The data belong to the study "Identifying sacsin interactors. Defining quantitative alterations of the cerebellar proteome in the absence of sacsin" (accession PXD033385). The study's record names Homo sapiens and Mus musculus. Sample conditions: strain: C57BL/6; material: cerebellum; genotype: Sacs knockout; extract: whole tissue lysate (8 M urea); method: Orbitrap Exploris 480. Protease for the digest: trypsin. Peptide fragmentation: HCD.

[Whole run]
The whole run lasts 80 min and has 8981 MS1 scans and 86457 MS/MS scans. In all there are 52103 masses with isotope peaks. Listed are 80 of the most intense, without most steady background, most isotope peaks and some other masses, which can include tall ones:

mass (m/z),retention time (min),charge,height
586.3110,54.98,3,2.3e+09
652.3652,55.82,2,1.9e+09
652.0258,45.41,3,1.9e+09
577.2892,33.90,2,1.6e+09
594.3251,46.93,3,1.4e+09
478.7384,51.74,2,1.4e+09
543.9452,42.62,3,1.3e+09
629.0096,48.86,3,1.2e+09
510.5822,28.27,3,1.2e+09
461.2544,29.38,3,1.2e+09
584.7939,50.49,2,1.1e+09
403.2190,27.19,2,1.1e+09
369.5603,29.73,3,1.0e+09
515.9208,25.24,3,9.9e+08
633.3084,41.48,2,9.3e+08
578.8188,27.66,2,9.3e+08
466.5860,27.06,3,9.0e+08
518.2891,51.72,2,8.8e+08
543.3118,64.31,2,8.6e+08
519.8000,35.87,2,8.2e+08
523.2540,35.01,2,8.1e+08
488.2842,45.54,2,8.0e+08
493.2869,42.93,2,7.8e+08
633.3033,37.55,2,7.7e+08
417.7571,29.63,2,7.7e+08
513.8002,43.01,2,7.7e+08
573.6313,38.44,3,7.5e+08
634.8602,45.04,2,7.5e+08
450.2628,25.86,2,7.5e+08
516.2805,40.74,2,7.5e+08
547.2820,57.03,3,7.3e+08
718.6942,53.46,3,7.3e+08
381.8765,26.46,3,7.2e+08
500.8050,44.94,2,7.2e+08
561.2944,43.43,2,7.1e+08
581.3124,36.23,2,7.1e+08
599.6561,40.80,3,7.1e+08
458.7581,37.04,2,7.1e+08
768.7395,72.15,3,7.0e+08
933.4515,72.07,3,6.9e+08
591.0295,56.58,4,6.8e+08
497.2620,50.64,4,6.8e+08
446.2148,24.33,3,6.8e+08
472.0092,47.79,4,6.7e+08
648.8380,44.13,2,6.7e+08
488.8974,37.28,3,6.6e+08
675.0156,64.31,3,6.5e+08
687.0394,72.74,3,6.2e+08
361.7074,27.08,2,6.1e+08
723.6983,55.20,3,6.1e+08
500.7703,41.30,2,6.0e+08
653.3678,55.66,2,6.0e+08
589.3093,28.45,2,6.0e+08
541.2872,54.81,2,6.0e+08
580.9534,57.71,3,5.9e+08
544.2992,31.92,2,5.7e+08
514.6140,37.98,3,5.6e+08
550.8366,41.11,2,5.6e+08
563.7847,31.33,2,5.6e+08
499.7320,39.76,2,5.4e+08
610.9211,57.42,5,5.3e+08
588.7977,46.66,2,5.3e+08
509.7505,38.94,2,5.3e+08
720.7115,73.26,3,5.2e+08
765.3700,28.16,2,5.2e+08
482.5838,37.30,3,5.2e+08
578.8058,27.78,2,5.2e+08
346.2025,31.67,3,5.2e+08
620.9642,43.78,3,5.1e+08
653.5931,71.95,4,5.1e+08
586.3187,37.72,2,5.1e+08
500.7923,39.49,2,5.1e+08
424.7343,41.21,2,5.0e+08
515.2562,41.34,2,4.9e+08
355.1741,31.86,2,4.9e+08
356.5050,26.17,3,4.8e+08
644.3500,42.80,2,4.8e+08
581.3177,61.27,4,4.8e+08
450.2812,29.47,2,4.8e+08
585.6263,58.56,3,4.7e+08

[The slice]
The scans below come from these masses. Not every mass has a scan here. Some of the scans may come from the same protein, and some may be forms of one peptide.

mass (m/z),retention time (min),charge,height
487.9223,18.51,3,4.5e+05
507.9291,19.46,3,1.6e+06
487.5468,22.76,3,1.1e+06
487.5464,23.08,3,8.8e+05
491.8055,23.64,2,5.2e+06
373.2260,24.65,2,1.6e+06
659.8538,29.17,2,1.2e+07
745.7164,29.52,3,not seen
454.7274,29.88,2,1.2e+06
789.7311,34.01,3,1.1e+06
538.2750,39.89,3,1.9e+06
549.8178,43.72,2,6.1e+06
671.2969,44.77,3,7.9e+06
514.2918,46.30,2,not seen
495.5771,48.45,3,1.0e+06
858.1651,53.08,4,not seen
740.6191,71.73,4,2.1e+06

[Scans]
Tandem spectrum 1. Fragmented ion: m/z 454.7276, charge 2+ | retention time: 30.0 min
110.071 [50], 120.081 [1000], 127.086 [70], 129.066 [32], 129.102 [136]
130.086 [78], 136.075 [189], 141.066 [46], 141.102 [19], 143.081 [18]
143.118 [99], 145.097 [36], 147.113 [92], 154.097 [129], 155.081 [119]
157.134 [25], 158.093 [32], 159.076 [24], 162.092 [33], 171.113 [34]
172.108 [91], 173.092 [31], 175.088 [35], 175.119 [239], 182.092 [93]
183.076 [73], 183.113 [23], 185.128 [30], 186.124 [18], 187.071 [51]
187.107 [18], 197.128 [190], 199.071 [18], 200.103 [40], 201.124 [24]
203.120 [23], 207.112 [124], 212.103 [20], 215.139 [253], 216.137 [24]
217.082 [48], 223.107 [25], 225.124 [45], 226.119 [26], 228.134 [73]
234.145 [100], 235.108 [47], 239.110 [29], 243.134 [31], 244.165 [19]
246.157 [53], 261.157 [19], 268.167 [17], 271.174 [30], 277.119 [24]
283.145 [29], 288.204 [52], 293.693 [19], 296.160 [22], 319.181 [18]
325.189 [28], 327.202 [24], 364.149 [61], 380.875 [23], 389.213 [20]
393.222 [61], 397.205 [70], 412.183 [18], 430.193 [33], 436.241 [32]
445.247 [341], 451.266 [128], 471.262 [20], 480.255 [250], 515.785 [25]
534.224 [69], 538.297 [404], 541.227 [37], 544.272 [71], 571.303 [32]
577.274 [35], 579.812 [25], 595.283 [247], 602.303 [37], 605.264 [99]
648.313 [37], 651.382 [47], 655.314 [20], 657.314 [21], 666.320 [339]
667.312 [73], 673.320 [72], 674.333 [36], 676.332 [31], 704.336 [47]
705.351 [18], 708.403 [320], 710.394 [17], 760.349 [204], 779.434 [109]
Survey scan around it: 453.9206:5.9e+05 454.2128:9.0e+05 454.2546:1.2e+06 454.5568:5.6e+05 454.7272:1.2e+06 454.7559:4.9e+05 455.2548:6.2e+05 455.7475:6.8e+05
Top hit: ELADSFAR [99%]
Source protein: Huntingtin-interacting protein 1 (Hip1, Q8VD75)
Fragment matches:
- y1, 175.119
- y2, 246.157
- y3, 393.222
- y4, 480.255
- y5, 595.283
- y6, 666.320
- b2, 243.134
- y1-17, 158.093
- y5-18, 577.274
- y6-18, 648.313
- b2-18, 225.124
- b3-18, 296.160
- a2, 215.139
- imm. F, 120.081
Probable second peptide in the scan: QAGLSYIR [z=2] - b2 200.103, y2 288.204, y3 451.266, y4 538.297, y5 651.382, y6 708.403

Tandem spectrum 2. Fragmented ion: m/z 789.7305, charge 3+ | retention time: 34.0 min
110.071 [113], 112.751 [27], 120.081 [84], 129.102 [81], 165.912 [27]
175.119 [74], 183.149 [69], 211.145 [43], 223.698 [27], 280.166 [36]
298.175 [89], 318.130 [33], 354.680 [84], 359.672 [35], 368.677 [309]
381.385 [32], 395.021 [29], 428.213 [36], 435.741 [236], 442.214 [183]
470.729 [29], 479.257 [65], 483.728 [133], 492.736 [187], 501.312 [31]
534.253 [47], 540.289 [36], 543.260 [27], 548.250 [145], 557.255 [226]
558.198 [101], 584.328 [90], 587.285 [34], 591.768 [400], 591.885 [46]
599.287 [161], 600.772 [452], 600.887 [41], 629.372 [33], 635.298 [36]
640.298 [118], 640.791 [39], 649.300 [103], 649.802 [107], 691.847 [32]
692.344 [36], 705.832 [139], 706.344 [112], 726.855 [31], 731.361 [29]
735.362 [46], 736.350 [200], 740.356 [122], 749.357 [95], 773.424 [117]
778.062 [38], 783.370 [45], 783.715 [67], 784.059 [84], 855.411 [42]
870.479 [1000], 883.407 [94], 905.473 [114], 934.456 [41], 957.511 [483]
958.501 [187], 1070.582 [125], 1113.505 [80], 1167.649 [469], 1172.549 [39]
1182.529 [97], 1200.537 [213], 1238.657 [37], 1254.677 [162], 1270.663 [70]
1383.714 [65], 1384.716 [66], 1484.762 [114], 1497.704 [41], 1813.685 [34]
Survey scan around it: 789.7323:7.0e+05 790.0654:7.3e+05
Top hit: RGAQADHFTESPLSPGSQVQVR [99%]
Source protein: Alanyl-tRNA editing protein Aarsd1 (Aarsd1, Q3THG9)
Fragment matches:
- y1, 175.119
- y4, 501.312
- y5, 629.372
- y7, 773.424
- y8, 870.479
- y8^2+, 435.741
- y9, 957.511
- y9^2+, 479.257
- y10, 1070.582
- y11, 1167.649
- y11^2+, 584.328
- y12, 1254.677
- y13, 1383.714
- y14, 1484.762
- b6, 599.287
- b7, 736.350
- b7^2+, 368.677
- b8, 883.407
- b8^2+, 442.214
- b9^2+, 492.736
- b10, 1113.505
- b10^2+, 557.255
- b11, 1200.537
- b11^2+, 600.772
- b12^2+, 649.300
- b13^2+, 705.832
- b14, 1497.704
- b14^2+, 749.357
- b7-18^2+, 359.672
- b9-18^2+, 483.728
- b10-18^2+, 548.250
- b11-18, 1182.529
- b11-18^2+, 591.768
- b12-18^2+, 640.298
- b12-17^2+, 640.791
- b14-18^2+, 740.356
- a11, 1172.549
- precursor-18^3+, 783.715
- precursor-17^3+, 784.059
- internal PL-28, 183.149
- internal PL, 211.145
- internal SPL-18, 280.166
- internal SPL, 298.175
- internal TES, 318.130
- imm. H, 110.071
- imm. F, 120.081
- b12^2+ isotope, 649.802
- y13 isotope, 1384.716

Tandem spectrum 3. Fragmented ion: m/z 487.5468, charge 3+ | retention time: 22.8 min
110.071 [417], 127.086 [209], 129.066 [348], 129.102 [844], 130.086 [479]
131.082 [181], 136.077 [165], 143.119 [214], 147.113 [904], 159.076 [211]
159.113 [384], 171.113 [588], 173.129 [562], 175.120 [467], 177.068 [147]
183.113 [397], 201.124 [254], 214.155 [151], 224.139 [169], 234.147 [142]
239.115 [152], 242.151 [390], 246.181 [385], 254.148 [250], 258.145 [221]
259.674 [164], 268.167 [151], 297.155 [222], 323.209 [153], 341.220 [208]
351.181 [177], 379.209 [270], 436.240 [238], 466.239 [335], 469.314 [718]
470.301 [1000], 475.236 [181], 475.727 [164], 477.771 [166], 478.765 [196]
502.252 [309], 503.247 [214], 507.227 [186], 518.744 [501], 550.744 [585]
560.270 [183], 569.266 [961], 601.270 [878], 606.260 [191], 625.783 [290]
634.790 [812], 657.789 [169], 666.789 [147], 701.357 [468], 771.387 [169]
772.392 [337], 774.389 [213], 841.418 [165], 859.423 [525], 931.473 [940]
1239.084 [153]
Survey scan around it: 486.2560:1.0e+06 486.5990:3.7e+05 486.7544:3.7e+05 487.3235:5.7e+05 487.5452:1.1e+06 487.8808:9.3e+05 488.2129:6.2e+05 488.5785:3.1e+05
Top hit: GAMTSSM(ox)ERDFGR [90%]
Source protein: Myelin expression factor 2 (Myef2, Q8C854)
Fragment matches:
- y1, 175.120
- y3, 379.209
- y8^2+, 507.227
- y9^2+, 550.744
- y10^2+, 601.270
- y11^2+, 666.789
- b2, 129.066
- y9-64^2+, 518.744
- y10-64^2+, 569.266
- y11-64^2+, 634.790
- y11-18^2+, 657.789

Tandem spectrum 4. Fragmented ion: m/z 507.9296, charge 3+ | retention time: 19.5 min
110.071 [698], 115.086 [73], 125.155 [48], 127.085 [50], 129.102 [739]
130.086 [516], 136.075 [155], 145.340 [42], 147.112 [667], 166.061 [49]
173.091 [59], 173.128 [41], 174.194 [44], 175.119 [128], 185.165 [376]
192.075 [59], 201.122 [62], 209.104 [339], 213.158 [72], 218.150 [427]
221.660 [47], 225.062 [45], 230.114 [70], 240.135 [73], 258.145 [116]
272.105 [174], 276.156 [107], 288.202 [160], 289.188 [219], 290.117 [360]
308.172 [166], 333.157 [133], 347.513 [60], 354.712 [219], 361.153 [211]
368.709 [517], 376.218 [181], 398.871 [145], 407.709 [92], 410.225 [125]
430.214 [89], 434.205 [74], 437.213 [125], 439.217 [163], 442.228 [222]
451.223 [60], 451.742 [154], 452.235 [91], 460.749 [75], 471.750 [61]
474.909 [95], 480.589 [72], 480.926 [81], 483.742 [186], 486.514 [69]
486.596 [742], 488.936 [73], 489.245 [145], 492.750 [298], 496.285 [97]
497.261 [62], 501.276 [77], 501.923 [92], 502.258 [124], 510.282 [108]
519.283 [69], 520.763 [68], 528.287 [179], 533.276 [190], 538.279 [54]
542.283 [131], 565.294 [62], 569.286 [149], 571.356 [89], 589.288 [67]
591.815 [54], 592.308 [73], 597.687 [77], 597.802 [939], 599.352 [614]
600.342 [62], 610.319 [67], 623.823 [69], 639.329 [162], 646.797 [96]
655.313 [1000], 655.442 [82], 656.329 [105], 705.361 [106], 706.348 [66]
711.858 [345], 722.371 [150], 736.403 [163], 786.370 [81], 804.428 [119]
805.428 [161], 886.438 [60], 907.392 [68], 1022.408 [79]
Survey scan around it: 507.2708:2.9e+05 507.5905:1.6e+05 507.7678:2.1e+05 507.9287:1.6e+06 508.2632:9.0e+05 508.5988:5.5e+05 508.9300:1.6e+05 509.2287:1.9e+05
Top hit: LRTVEHM(ox)TVYEK [99%]
Source protein: Glycerophosphocholine cholinephosphodiesterase ENPP6 (Enpp6, Q8BGN3)
Fragment matches:
- y1, 147.112
- y2, 276.156
- y3, 439.217
- y4, 538.279
- y5, 639.329
- y6, 786.370
- b5, 599.352
- b6, 736.403
- b6^2+, 368.709
- b7^2+, 442.228
- b8^2+, 492.750
- b9^2+, 542.283
- b10^2+, 623.823
- y1-18, 129.102
- y1-17, 130.086
- y2-18, 258.145
- y6-64, 722.371
- b2-17^2+, 127.085
- b8-18^2+, 483.742
- b9-18^2+, 533.276
- a5, 571.356
- precursor-64^3+, 486.596
- precursor-18^3+, 501.923
- precursor-17^3+, 502.258
- imm. H, 110.071
- imm. Y, 136.075

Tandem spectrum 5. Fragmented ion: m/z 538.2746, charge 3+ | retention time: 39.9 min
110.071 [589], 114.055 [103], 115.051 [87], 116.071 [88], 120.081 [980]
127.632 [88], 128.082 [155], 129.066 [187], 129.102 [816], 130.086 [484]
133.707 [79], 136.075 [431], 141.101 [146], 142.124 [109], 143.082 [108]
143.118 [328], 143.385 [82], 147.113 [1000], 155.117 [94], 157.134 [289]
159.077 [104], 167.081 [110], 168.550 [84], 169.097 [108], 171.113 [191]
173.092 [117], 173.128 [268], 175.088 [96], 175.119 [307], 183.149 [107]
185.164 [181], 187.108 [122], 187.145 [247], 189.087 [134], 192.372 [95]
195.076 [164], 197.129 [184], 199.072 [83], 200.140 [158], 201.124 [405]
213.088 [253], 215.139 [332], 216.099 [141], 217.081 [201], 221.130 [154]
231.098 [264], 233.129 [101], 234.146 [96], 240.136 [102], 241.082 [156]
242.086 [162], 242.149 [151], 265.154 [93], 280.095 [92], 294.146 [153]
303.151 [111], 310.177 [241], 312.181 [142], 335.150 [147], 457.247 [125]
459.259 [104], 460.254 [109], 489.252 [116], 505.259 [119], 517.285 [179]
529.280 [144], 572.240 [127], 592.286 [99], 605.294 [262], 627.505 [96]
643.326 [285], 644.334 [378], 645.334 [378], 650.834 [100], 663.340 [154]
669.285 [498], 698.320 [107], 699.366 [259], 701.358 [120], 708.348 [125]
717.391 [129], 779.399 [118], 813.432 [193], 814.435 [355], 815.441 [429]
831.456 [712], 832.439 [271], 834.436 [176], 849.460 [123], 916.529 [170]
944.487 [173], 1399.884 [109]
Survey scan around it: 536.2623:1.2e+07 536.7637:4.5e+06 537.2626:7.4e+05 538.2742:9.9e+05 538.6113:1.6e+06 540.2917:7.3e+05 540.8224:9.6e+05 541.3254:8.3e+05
Top hit: NRVFISNIPYDM(ox)K [99%]
Source protein: Myelin expression factor 2 (Myef2, Q8C854)
Fragment matches:
- y1, 147.113
- y2, 294.146
- y4, 572.240
- y5, 669.285
- y5^2+, 335.150
- b4, 517.285
- b6, 717.391
- b7, 831.456
- y1-18, 129.102
- y1-17, 130.086
- y5-64, 605.294
- y5-64^2+, 303.151
- b7-18, 813.432
- b7-17, 814.435
- imm. F, 120.081
- imm. Y, 136.075

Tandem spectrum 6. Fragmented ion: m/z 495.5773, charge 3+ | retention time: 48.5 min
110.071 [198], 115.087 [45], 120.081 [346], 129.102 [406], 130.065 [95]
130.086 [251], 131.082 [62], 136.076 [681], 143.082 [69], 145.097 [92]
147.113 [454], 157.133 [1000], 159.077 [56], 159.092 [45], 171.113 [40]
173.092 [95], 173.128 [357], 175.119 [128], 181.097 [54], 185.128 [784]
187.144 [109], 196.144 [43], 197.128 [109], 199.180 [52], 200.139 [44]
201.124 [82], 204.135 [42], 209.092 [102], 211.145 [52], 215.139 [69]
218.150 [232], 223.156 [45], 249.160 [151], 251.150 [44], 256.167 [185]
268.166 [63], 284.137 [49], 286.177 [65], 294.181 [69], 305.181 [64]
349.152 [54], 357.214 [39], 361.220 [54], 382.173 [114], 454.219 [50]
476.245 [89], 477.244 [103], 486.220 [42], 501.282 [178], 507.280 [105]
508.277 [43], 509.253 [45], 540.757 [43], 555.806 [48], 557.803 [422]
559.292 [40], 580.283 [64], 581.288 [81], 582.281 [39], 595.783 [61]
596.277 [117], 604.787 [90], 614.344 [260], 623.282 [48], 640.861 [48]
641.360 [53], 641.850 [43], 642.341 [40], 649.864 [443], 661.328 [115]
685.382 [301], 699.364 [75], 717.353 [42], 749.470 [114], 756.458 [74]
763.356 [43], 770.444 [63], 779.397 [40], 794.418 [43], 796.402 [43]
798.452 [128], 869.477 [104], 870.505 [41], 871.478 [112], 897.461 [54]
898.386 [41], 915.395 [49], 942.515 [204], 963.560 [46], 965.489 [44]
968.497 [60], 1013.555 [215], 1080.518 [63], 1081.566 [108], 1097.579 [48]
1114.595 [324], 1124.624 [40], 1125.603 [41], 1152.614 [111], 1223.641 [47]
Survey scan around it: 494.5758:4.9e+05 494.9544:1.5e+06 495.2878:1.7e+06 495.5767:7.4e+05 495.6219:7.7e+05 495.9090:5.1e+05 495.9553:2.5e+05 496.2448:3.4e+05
Top hit: YLQDWAREEFK [99%]
Source protein: LYR motif-containing protein 2 (Lyrm2, Q8R033)
Fragment matches:
- y1, 147.113
- y2, 294.181
- y6, 779.397
- y7, 965.489
- y8, 1080.518
- y8^2+, 540.757
- y9^2+, 604.787
- y10^2+, 661.328
- b9^2+, 596.277
- y1-18, 129.102
- y1-17, 130.086
- y9-18^2+, 595.783
- a2, 249.160
- imm. F, 120.081
- imm. Y, 136.076
- imm. W, 159.092

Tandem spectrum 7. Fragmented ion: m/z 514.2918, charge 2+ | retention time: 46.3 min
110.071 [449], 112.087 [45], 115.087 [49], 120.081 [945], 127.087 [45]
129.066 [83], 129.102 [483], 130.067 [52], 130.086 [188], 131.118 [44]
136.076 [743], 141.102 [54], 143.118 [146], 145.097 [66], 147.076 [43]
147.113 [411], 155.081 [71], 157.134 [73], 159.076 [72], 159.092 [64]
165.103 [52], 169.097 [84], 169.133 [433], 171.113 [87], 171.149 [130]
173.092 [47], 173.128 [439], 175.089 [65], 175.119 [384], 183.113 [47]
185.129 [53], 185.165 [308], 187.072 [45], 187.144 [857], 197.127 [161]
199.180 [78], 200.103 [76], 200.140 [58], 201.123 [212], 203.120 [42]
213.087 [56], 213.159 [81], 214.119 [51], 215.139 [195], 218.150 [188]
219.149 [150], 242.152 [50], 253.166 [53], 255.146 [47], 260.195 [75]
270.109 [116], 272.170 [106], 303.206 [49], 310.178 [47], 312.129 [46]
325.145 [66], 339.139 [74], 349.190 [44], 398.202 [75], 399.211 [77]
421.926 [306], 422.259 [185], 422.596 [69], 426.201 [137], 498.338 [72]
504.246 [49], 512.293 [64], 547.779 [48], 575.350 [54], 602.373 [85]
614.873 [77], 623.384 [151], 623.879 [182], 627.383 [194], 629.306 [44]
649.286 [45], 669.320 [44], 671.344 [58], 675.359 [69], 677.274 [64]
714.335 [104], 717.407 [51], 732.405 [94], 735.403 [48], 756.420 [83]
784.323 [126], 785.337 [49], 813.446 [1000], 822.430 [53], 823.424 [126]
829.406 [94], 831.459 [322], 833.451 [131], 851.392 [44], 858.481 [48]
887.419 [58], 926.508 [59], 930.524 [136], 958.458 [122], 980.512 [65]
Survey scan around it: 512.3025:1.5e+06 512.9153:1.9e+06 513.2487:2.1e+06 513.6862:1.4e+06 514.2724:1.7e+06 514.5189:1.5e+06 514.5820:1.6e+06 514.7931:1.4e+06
Top hit: TLGEELLPR [98%]
Source protein: Huntingtin-interacting protein 1 (Hip1, Q8VD75)
Fragment matches:
- y1, 175.119
- y2, 272.170
- y4, 498.338
- y5, 627.383
- y7, 813.446
- b2, 215.139
- b7, 756.420
- y2-17, 255.146
- b2-18, 197.127
- a2, 187.144
- imm. R-17, 112.087

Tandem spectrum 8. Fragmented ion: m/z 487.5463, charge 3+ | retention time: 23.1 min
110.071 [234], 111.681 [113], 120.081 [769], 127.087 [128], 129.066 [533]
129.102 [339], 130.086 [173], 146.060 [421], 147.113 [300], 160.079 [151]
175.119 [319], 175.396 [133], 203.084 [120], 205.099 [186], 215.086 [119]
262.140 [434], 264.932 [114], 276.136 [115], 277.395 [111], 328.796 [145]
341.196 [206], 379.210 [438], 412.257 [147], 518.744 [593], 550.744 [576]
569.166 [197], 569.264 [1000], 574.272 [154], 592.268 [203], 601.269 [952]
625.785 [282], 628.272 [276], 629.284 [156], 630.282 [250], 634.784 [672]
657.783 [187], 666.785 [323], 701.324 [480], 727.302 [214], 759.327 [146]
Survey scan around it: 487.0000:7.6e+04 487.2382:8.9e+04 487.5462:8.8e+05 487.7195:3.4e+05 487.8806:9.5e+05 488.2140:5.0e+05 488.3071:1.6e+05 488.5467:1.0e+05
The same precursor as scan 3 and at about the same time. The peaks in common include that scan's b2, y1, y3, y9^2+, y10^2+ and y11^2+.
Top hit: GAMTSSM(ox)ERDFGR [90%]
Source protein: Myelin expression factor 2 (Myef2, Q8C854)
Fragment matches:
- y1, 175.119
- y3, 379.210
- y9^2+, 550.744
- y10^2+, 601.269
- y11^2+, 666.785
- b2, 129.066
- y9-64^2+, 518.744
- y10-18^2+, 592.268
- y11-64^2+, 634.784
- y11-18^2+, 657.783
- imm. F, 120.081

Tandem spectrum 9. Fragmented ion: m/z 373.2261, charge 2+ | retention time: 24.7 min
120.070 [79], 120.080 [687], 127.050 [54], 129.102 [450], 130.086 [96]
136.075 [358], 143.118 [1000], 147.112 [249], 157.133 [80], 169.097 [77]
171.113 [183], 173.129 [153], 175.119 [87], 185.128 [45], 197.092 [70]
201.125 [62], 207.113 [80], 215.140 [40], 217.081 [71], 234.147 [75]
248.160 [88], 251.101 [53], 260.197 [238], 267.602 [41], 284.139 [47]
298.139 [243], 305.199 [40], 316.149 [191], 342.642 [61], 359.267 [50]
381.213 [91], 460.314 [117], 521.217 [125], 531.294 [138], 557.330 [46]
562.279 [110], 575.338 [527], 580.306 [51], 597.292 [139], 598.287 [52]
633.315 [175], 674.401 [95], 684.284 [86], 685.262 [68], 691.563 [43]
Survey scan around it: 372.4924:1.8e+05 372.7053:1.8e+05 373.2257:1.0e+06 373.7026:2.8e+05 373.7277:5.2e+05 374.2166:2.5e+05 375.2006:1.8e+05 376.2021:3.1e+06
Top hit: AVDTVLK [99%]
Source protein: Glycerophosphocholine cholinephosphodiesterase ENPP6 (Enpp6, Q8BGN3)
Fragment matches:
- y1, 147.112
- y2, 260.197
- y3, 359.267
- y4, 460.314
- y5, 575.338
- y6, 674.401
- b2, 171.113
- y1-18, 129.102
- y1-17, 130.086
- y5-18, 557.330
- a2, 143.118
- internal VDT-18, 298.139
- internal VDT, 316.149

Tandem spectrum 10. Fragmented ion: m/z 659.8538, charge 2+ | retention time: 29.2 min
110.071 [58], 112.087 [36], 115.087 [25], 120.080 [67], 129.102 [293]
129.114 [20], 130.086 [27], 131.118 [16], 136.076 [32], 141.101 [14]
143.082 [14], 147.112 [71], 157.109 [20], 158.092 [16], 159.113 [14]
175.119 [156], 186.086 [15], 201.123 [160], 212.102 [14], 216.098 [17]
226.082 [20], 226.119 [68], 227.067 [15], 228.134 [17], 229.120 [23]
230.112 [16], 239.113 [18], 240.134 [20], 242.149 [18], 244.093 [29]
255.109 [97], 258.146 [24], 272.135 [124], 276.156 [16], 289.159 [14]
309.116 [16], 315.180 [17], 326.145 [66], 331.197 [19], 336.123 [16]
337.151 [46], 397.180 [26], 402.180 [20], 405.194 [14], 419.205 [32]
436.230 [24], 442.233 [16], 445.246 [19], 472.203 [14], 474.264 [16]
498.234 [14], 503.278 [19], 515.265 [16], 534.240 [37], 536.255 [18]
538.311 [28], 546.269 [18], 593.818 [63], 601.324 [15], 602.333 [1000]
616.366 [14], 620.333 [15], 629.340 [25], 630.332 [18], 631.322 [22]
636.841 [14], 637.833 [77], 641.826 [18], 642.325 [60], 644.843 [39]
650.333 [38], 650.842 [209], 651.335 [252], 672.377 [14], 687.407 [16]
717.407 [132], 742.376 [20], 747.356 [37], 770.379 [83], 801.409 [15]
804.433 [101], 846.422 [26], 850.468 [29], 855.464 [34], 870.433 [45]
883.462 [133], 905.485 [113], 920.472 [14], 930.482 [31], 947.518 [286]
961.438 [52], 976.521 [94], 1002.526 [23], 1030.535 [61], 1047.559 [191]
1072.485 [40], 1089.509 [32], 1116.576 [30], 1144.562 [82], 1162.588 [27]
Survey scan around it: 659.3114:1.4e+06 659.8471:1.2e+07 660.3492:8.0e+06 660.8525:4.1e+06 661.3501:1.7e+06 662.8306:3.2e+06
Top hit: ENKPYALNLEK [99%]
Source protein: Secretogranin-2 (Scg2, Q03517)
Fragment matches:
- y1, 147.112
- y2, 276.156
- y4, 503.278
- y5, 616.366
- y6, 687.407
- y7, 850.468
- y8, 947.518
- y8^2+, 474.264
- y9^2+, 538.311
- b2, 244.093
- y1-18, 129.102
- y1-17, 130.086
- y2-18, 258.146
- b2-18, 226.082
- b2-17, 227.067
- a2, 216.098
- precursor-18^2+, 650.842
- precursor-17^2+, 651.335
- internal PYAL, 445.246
- imm. Y, 136.076
Probable second peptide in the scan: DRAATSPALFNR [z=2] - y1 175.119, b2 272.135, y3 436.230, y6 717.407, b8 770.379, y7 804.433, b9 883.462, y8 905.485, y9 976.521, b10 1030.535, y10 1047.559

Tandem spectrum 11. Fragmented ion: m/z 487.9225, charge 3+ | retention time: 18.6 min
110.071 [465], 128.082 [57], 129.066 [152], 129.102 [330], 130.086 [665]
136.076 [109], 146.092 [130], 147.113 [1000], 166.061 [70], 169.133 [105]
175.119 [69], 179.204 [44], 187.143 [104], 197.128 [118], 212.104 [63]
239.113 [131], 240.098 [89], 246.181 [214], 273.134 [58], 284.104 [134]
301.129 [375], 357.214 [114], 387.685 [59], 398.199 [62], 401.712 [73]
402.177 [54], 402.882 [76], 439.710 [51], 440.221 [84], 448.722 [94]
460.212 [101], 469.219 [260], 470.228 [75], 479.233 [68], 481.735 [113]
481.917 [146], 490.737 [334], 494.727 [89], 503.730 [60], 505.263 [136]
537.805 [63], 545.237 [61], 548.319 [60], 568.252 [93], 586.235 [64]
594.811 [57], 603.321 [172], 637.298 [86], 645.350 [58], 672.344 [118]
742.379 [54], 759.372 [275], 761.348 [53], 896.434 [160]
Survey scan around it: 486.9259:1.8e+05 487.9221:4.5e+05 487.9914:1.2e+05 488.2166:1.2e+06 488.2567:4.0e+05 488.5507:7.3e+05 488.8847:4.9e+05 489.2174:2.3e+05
Top hit: QQPVIHSGQTNPR [99%]
Source protein: Pancreatic progenitor cell differentiation and proliferation factor (Ppdpf, Q9CR37)
Fragment matches:
- y1, 175.119
- y6, 672.344
- y7, 759.372
- y8, 896.434
- y8^2+, 448.722
- y9^2+, 505.263
- y11^2+, 603.321
- y8-18^2+, 439.710
- y11-17^2+, 594.811
- b2-18, 239.113
- b2-17, 240.098
- b5-18, 548.319
- precursor-18^3+, 481.917
- imm. H, 110.071

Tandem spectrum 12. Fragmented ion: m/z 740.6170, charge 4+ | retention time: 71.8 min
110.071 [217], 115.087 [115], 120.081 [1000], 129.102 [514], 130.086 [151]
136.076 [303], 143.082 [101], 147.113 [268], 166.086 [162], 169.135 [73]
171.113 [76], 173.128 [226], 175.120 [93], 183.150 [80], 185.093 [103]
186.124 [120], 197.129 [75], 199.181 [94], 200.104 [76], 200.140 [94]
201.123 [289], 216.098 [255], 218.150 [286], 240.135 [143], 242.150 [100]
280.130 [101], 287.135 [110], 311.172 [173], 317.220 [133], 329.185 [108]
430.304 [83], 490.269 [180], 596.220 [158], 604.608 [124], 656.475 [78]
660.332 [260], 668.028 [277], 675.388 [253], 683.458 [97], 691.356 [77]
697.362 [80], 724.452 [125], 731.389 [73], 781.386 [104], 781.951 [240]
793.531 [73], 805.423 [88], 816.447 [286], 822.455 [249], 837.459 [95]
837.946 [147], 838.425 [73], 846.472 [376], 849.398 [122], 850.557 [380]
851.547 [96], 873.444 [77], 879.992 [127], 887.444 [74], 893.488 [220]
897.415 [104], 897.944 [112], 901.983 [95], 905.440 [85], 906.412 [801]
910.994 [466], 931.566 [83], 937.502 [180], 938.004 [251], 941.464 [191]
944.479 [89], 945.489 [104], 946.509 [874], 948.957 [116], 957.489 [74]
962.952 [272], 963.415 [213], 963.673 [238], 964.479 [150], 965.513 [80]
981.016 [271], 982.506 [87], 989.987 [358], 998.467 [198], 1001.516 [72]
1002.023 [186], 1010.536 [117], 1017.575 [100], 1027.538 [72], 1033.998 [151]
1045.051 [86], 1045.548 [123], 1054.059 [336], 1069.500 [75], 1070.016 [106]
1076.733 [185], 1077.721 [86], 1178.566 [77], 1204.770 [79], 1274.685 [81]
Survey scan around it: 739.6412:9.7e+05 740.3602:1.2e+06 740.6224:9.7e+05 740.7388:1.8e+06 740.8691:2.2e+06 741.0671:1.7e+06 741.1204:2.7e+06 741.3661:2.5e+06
Top hit: VC(triox)HAHPTLSEAFREANLAAAFGKPINF [35%]
Source protein: Dihydrolipoyl dehydrogenase, mitochondrial (Dld, O08749), if the peptide is right
Fragment matches:
- y1, 166.086
- y2, 280.130
- y4, 490.269
- y6, 675.388
- y7, 822.455
- y8, 893.488
- b5, 596.220
- b15^2+, 849.398
- b16^2+, 906.412
- b16^3+, 604.608
- b17^2+, 962.952
- b18^2+, 998.467
- b19^2+, 1033.998
- b20^2+, 1069.500
- b22^3+, 781.386
- y7-17, 805.423
- b16-18^2+, 897.415
- imm. H, 110.071
- imm. F, 120.081

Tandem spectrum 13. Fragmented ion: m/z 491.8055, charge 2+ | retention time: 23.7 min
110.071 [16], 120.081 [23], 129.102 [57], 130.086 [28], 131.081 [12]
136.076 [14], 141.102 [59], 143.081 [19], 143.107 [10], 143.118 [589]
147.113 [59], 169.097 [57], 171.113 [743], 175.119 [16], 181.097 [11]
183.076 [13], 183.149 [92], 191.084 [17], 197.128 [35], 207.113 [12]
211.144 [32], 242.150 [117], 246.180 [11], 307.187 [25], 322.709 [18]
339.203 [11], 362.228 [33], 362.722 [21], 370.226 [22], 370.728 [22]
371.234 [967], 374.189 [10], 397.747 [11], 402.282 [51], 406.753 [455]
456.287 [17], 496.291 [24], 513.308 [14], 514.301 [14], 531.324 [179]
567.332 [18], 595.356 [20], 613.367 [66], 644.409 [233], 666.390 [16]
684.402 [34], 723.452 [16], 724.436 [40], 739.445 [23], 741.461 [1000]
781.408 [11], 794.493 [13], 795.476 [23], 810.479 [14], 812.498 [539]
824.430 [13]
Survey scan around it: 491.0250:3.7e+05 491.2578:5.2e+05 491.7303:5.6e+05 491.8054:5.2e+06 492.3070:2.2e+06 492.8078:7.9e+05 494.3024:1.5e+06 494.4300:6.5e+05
Top hit: AVAPIERVK [99%]
Source protein: ADP/ATP translocase 1 (Slc25a4, P48962) (or a close relative)
Fragment matches:
- y1, 147.113
- y2, 246.180
- y3, 402.282
- y4, 531.324
- y5, 644.409
- y5^2+, 322.709
- y6, 741.461
- y6^2+, 371.234
- y7, 812.498
- y7^2+, 406.753
- y8^2+, 456.287
- b2, 171.113
- b3, 242.150
- b4, 339.203
- y1-18, 129.102
- y1-17, 130.086
- y4-17, 514.301
- y6-18, 723.452
- y6-17, 724.436
- y6-18^2+, 362.228
- y6-17^2+, 362.722
- y7-18, 794.493
- y7-17, 795.476
- y7-18^2+, 397.747
- a2, 143.118
- internal AP-28, 141.102
- internal AP, 169.097
- internal PI-28, 183.149
- internal PI, 211.144
- internal PIER, 496.291
- internal PIERV, 595.356

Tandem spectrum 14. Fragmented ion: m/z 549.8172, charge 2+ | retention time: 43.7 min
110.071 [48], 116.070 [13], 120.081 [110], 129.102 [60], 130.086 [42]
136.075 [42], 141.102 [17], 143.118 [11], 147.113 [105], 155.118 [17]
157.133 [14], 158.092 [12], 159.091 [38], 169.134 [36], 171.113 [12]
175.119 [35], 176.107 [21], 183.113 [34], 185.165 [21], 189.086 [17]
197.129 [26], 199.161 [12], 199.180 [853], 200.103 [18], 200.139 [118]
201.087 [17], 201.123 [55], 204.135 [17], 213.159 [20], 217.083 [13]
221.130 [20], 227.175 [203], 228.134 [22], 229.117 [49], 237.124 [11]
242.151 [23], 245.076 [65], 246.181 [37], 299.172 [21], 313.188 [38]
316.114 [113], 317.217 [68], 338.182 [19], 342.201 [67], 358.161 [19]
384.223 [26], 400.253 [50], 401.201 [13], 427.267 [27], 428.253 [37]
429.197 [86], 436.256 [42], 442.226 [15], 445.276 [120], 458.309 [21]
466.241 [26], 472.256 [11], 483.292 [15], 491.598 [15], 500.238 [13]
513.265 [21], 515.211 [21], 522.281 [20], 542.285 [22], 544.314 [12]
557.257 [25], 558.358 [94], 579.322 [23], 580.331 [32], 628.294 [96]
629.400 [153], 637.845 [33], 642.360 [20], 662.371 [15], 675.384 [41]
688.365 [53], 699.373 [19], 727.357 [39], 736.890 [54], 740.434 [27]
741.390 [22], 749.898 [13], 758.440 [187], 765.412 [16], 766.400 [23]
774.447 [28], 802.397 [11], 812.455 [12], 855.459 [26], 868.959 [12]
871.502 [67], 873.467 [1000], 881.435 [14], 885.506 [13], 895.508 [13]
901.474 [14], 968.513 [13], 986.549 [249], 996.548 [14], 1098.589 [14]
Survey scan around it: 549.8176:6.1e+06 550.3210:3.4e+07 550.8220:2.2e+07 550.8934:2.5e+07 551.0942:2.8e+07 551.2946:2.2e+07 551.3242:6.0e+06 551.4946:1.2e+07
Top hit: no confident match

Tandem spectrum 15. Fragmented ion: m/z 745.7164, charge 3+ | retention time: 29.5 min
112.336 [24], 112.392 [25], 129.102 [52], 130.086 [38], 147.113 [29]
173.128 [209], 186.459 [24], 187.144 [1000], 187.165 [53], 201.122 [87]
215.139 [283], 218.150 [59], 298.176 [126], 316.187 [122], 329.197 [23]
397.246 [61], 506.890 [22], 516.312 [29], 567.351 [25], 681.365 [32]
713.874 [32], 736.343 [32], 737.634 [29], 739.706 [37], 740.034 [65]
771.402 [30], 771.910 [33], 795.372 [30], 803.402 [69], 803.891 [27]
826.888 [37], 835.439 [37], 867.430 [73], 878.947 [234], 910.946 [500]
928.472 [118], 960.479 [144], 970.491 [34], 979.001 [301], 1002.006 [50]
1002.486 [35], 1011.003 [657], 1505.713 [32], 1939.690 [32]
Top hit: TITVSQDEGVRPSTTM(ox)QGLAK [90%]
Source protein: 3-ketoacyl-CoA thiolase A, peroxisomal (Acaa1a, Q921H8) (or a close relative)
Fragment matches:
- y1, 147.113
- y2, 218.150
- y5, 516.312
- y13^2+, 681.365
- y15^2+, 803.402
- y16^2+, 867.430
- y17^2+, 910.946
- y18^2+, 960.479
- y19^2+, 1011.003
- b2, 215.139
- b3, 316.187
- y1-18, 129.102
- y1-17, 130.086
- y2-17, 201.122
- y15-64^2+, 771.402
- y17-64^2+, 878.947
- y19-64^2+, 979.001
- y19-18^2+, 1002.006
- y19-17^2+, 1002.486
- b3-18, 298.176
- b4-18, 397.246
- a2, 187.144
- precursor-18^3+, 739.706
- precursor-17^3+, 740.034
- y15-64^2+ isotope, 771.910

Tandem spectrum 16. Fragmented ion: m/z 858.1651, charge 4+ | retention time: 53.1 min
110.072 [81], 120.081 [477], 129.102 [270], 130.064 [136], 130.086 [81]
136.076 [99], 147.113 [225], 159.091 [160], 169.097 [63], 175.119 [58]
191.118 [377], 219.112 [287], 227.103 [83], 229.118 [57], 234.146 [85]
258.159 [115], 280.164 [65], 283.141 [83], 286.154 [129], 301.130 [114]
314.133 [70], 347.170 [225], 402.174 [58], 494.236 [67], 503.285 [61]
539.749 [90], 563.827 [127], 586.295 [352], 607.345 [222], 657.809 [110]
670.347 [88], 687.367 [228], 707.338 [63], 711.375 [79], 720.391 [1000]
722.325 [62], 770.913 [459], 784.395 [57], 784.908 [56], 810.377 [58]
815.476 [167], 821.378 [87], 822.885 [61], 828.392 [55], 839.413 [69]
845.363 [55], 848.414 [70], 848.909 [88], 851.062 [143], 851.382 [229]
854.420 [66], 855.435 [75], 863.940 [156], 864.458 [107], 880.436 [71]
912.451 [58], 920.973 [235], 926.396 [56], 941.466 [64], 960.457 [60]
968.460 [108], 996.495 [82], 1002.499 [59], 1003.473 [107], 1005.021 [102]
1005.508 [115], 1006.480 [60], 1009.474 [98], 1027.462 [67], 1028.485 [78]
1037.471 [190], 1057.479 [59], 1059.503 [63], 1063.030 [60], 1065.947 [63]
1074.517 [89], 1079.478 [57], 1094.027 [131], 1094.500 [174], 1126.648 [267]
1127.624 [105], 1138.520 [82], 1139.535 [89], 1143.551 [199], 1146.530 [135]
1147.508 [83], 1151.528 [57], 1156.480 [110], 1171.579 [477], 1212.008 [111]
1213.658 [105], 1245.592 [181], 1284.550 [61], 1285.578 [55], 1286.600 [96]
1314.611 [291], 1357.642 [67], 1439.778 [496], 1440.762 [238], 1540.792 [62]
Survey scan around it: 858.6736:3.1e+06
Top hit: AFQFVETHGEVC(cam)P(ox)ANWTPESPTIKPSPTASK [65%]; alternatively AFQFVETHGEVC(cam)PANW(ox)TPESPTIKPSPTASK [10%]
Source protein: Thioredoxin-dependent peroxide reductase, mitochondrial (Prdx3, P20108), if the peptide is right
Fragment matches (first sequence):
- y1, 147.113
- y2, 234.146
- y5, 503.285
- y7, 687.367
- y8, 815.476
- y11, 1126.648
- y11^2+, 563.827
- y12, 1213.658
- y12^2+, 607.345
- y14, 1439.778
- y14^2+, 720.391
- y15, 1540.792
- y15^2+, 770.913
- y16^2+, 863.940
- y17^2+, 920.973
- y28^3+, 1028.485
- b2, 219.112
- b3, 347.170
- b4, 494.236
- b8, 960.457
- b10, 1146.530
- b11, 1245.592
- y1-18, 129.102
- y1-17, 130.086
- y7-17, 670.347
- y14-18^2+, 711.375
- y16-17^2+, 855.435
- y17-17^2+, 912.451
- a2, 191.118
- internal PE, 227.103
- internal VE, 229.118
- internal NW, 301.130
- internal PES, 314.133
- internal NWT, 402.174
- imm. H, 110.072
- imm. F, 120.081
- imm. W, 159.091

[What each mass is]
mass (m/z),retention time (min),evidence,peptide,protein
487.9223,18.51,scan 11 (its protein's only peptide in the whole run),QQPVIHSGQTNPR,Ppdpf (rests on one peptide)
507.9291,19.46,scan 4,LRTVEHM(ox)TVYEK,Enpp6
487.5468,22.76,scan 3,GAMTSSM(ox)ERDFGR,Myef2
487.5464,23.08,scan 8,GAMTSSM(ox)ERDFGR,Myef2
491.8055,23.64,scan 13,AVAPIERVK,Slc25a4 (or a close relative)
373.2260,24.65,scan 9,AVDTVLK,Enpp6
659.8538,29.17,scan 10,ENKPYALNLEK,Scg2
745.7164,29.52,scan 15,TITVSQDEGVRPSTTM(ox)QGLAK,Acaa1a (or a close relative)
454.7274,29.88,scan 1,ELADSFAR,Hip1
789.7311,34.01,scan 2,RGAQADHFTESPLSPGSQVQVR,Aarsd1
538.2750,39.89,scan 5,NRVFISNIPYDM(ox)K,Myef2
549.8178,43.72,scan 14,no label,-
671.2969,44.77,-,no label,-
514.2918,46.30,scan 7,TLGEELLPR,Hip1
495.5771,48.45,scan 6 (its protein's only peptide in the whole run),YLQDWAREEFK,Lyrm2 (rests on one peptide)
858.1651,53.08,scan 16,AFQFVETHGEVC(cam)P(ox)ANWTPESPTIKPSPTASK (uncertain),"Prdx3, if the peptide is right"
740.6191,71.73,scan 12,VC(triox)HAHPTLSEAFREANLAAAFGKPINF (only a guess),"Dld, if the peptide is right"

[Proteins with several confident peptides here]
- Scans 1 and 7: 2 peptides of Huntingtin-interacting protein 1 (Hip1, Q8VD75). These scans cover residues 512-519 and 754-762 of its 1029 residues.
- Scans 3, 5 and 8: 2 peptides of Myelin expression factor 2 (Myef2, Q8C854). These scans cover residues 91-103 and 398-410 of its 591 residues.
- Scans 4 and 9: 2 peptides of Glycerophosphocholine cholinephosphodiesterase ENPP6 (Enpp6, Q8BGN3). These scans cover residues 212-218 and 290-301 of its 440 residues.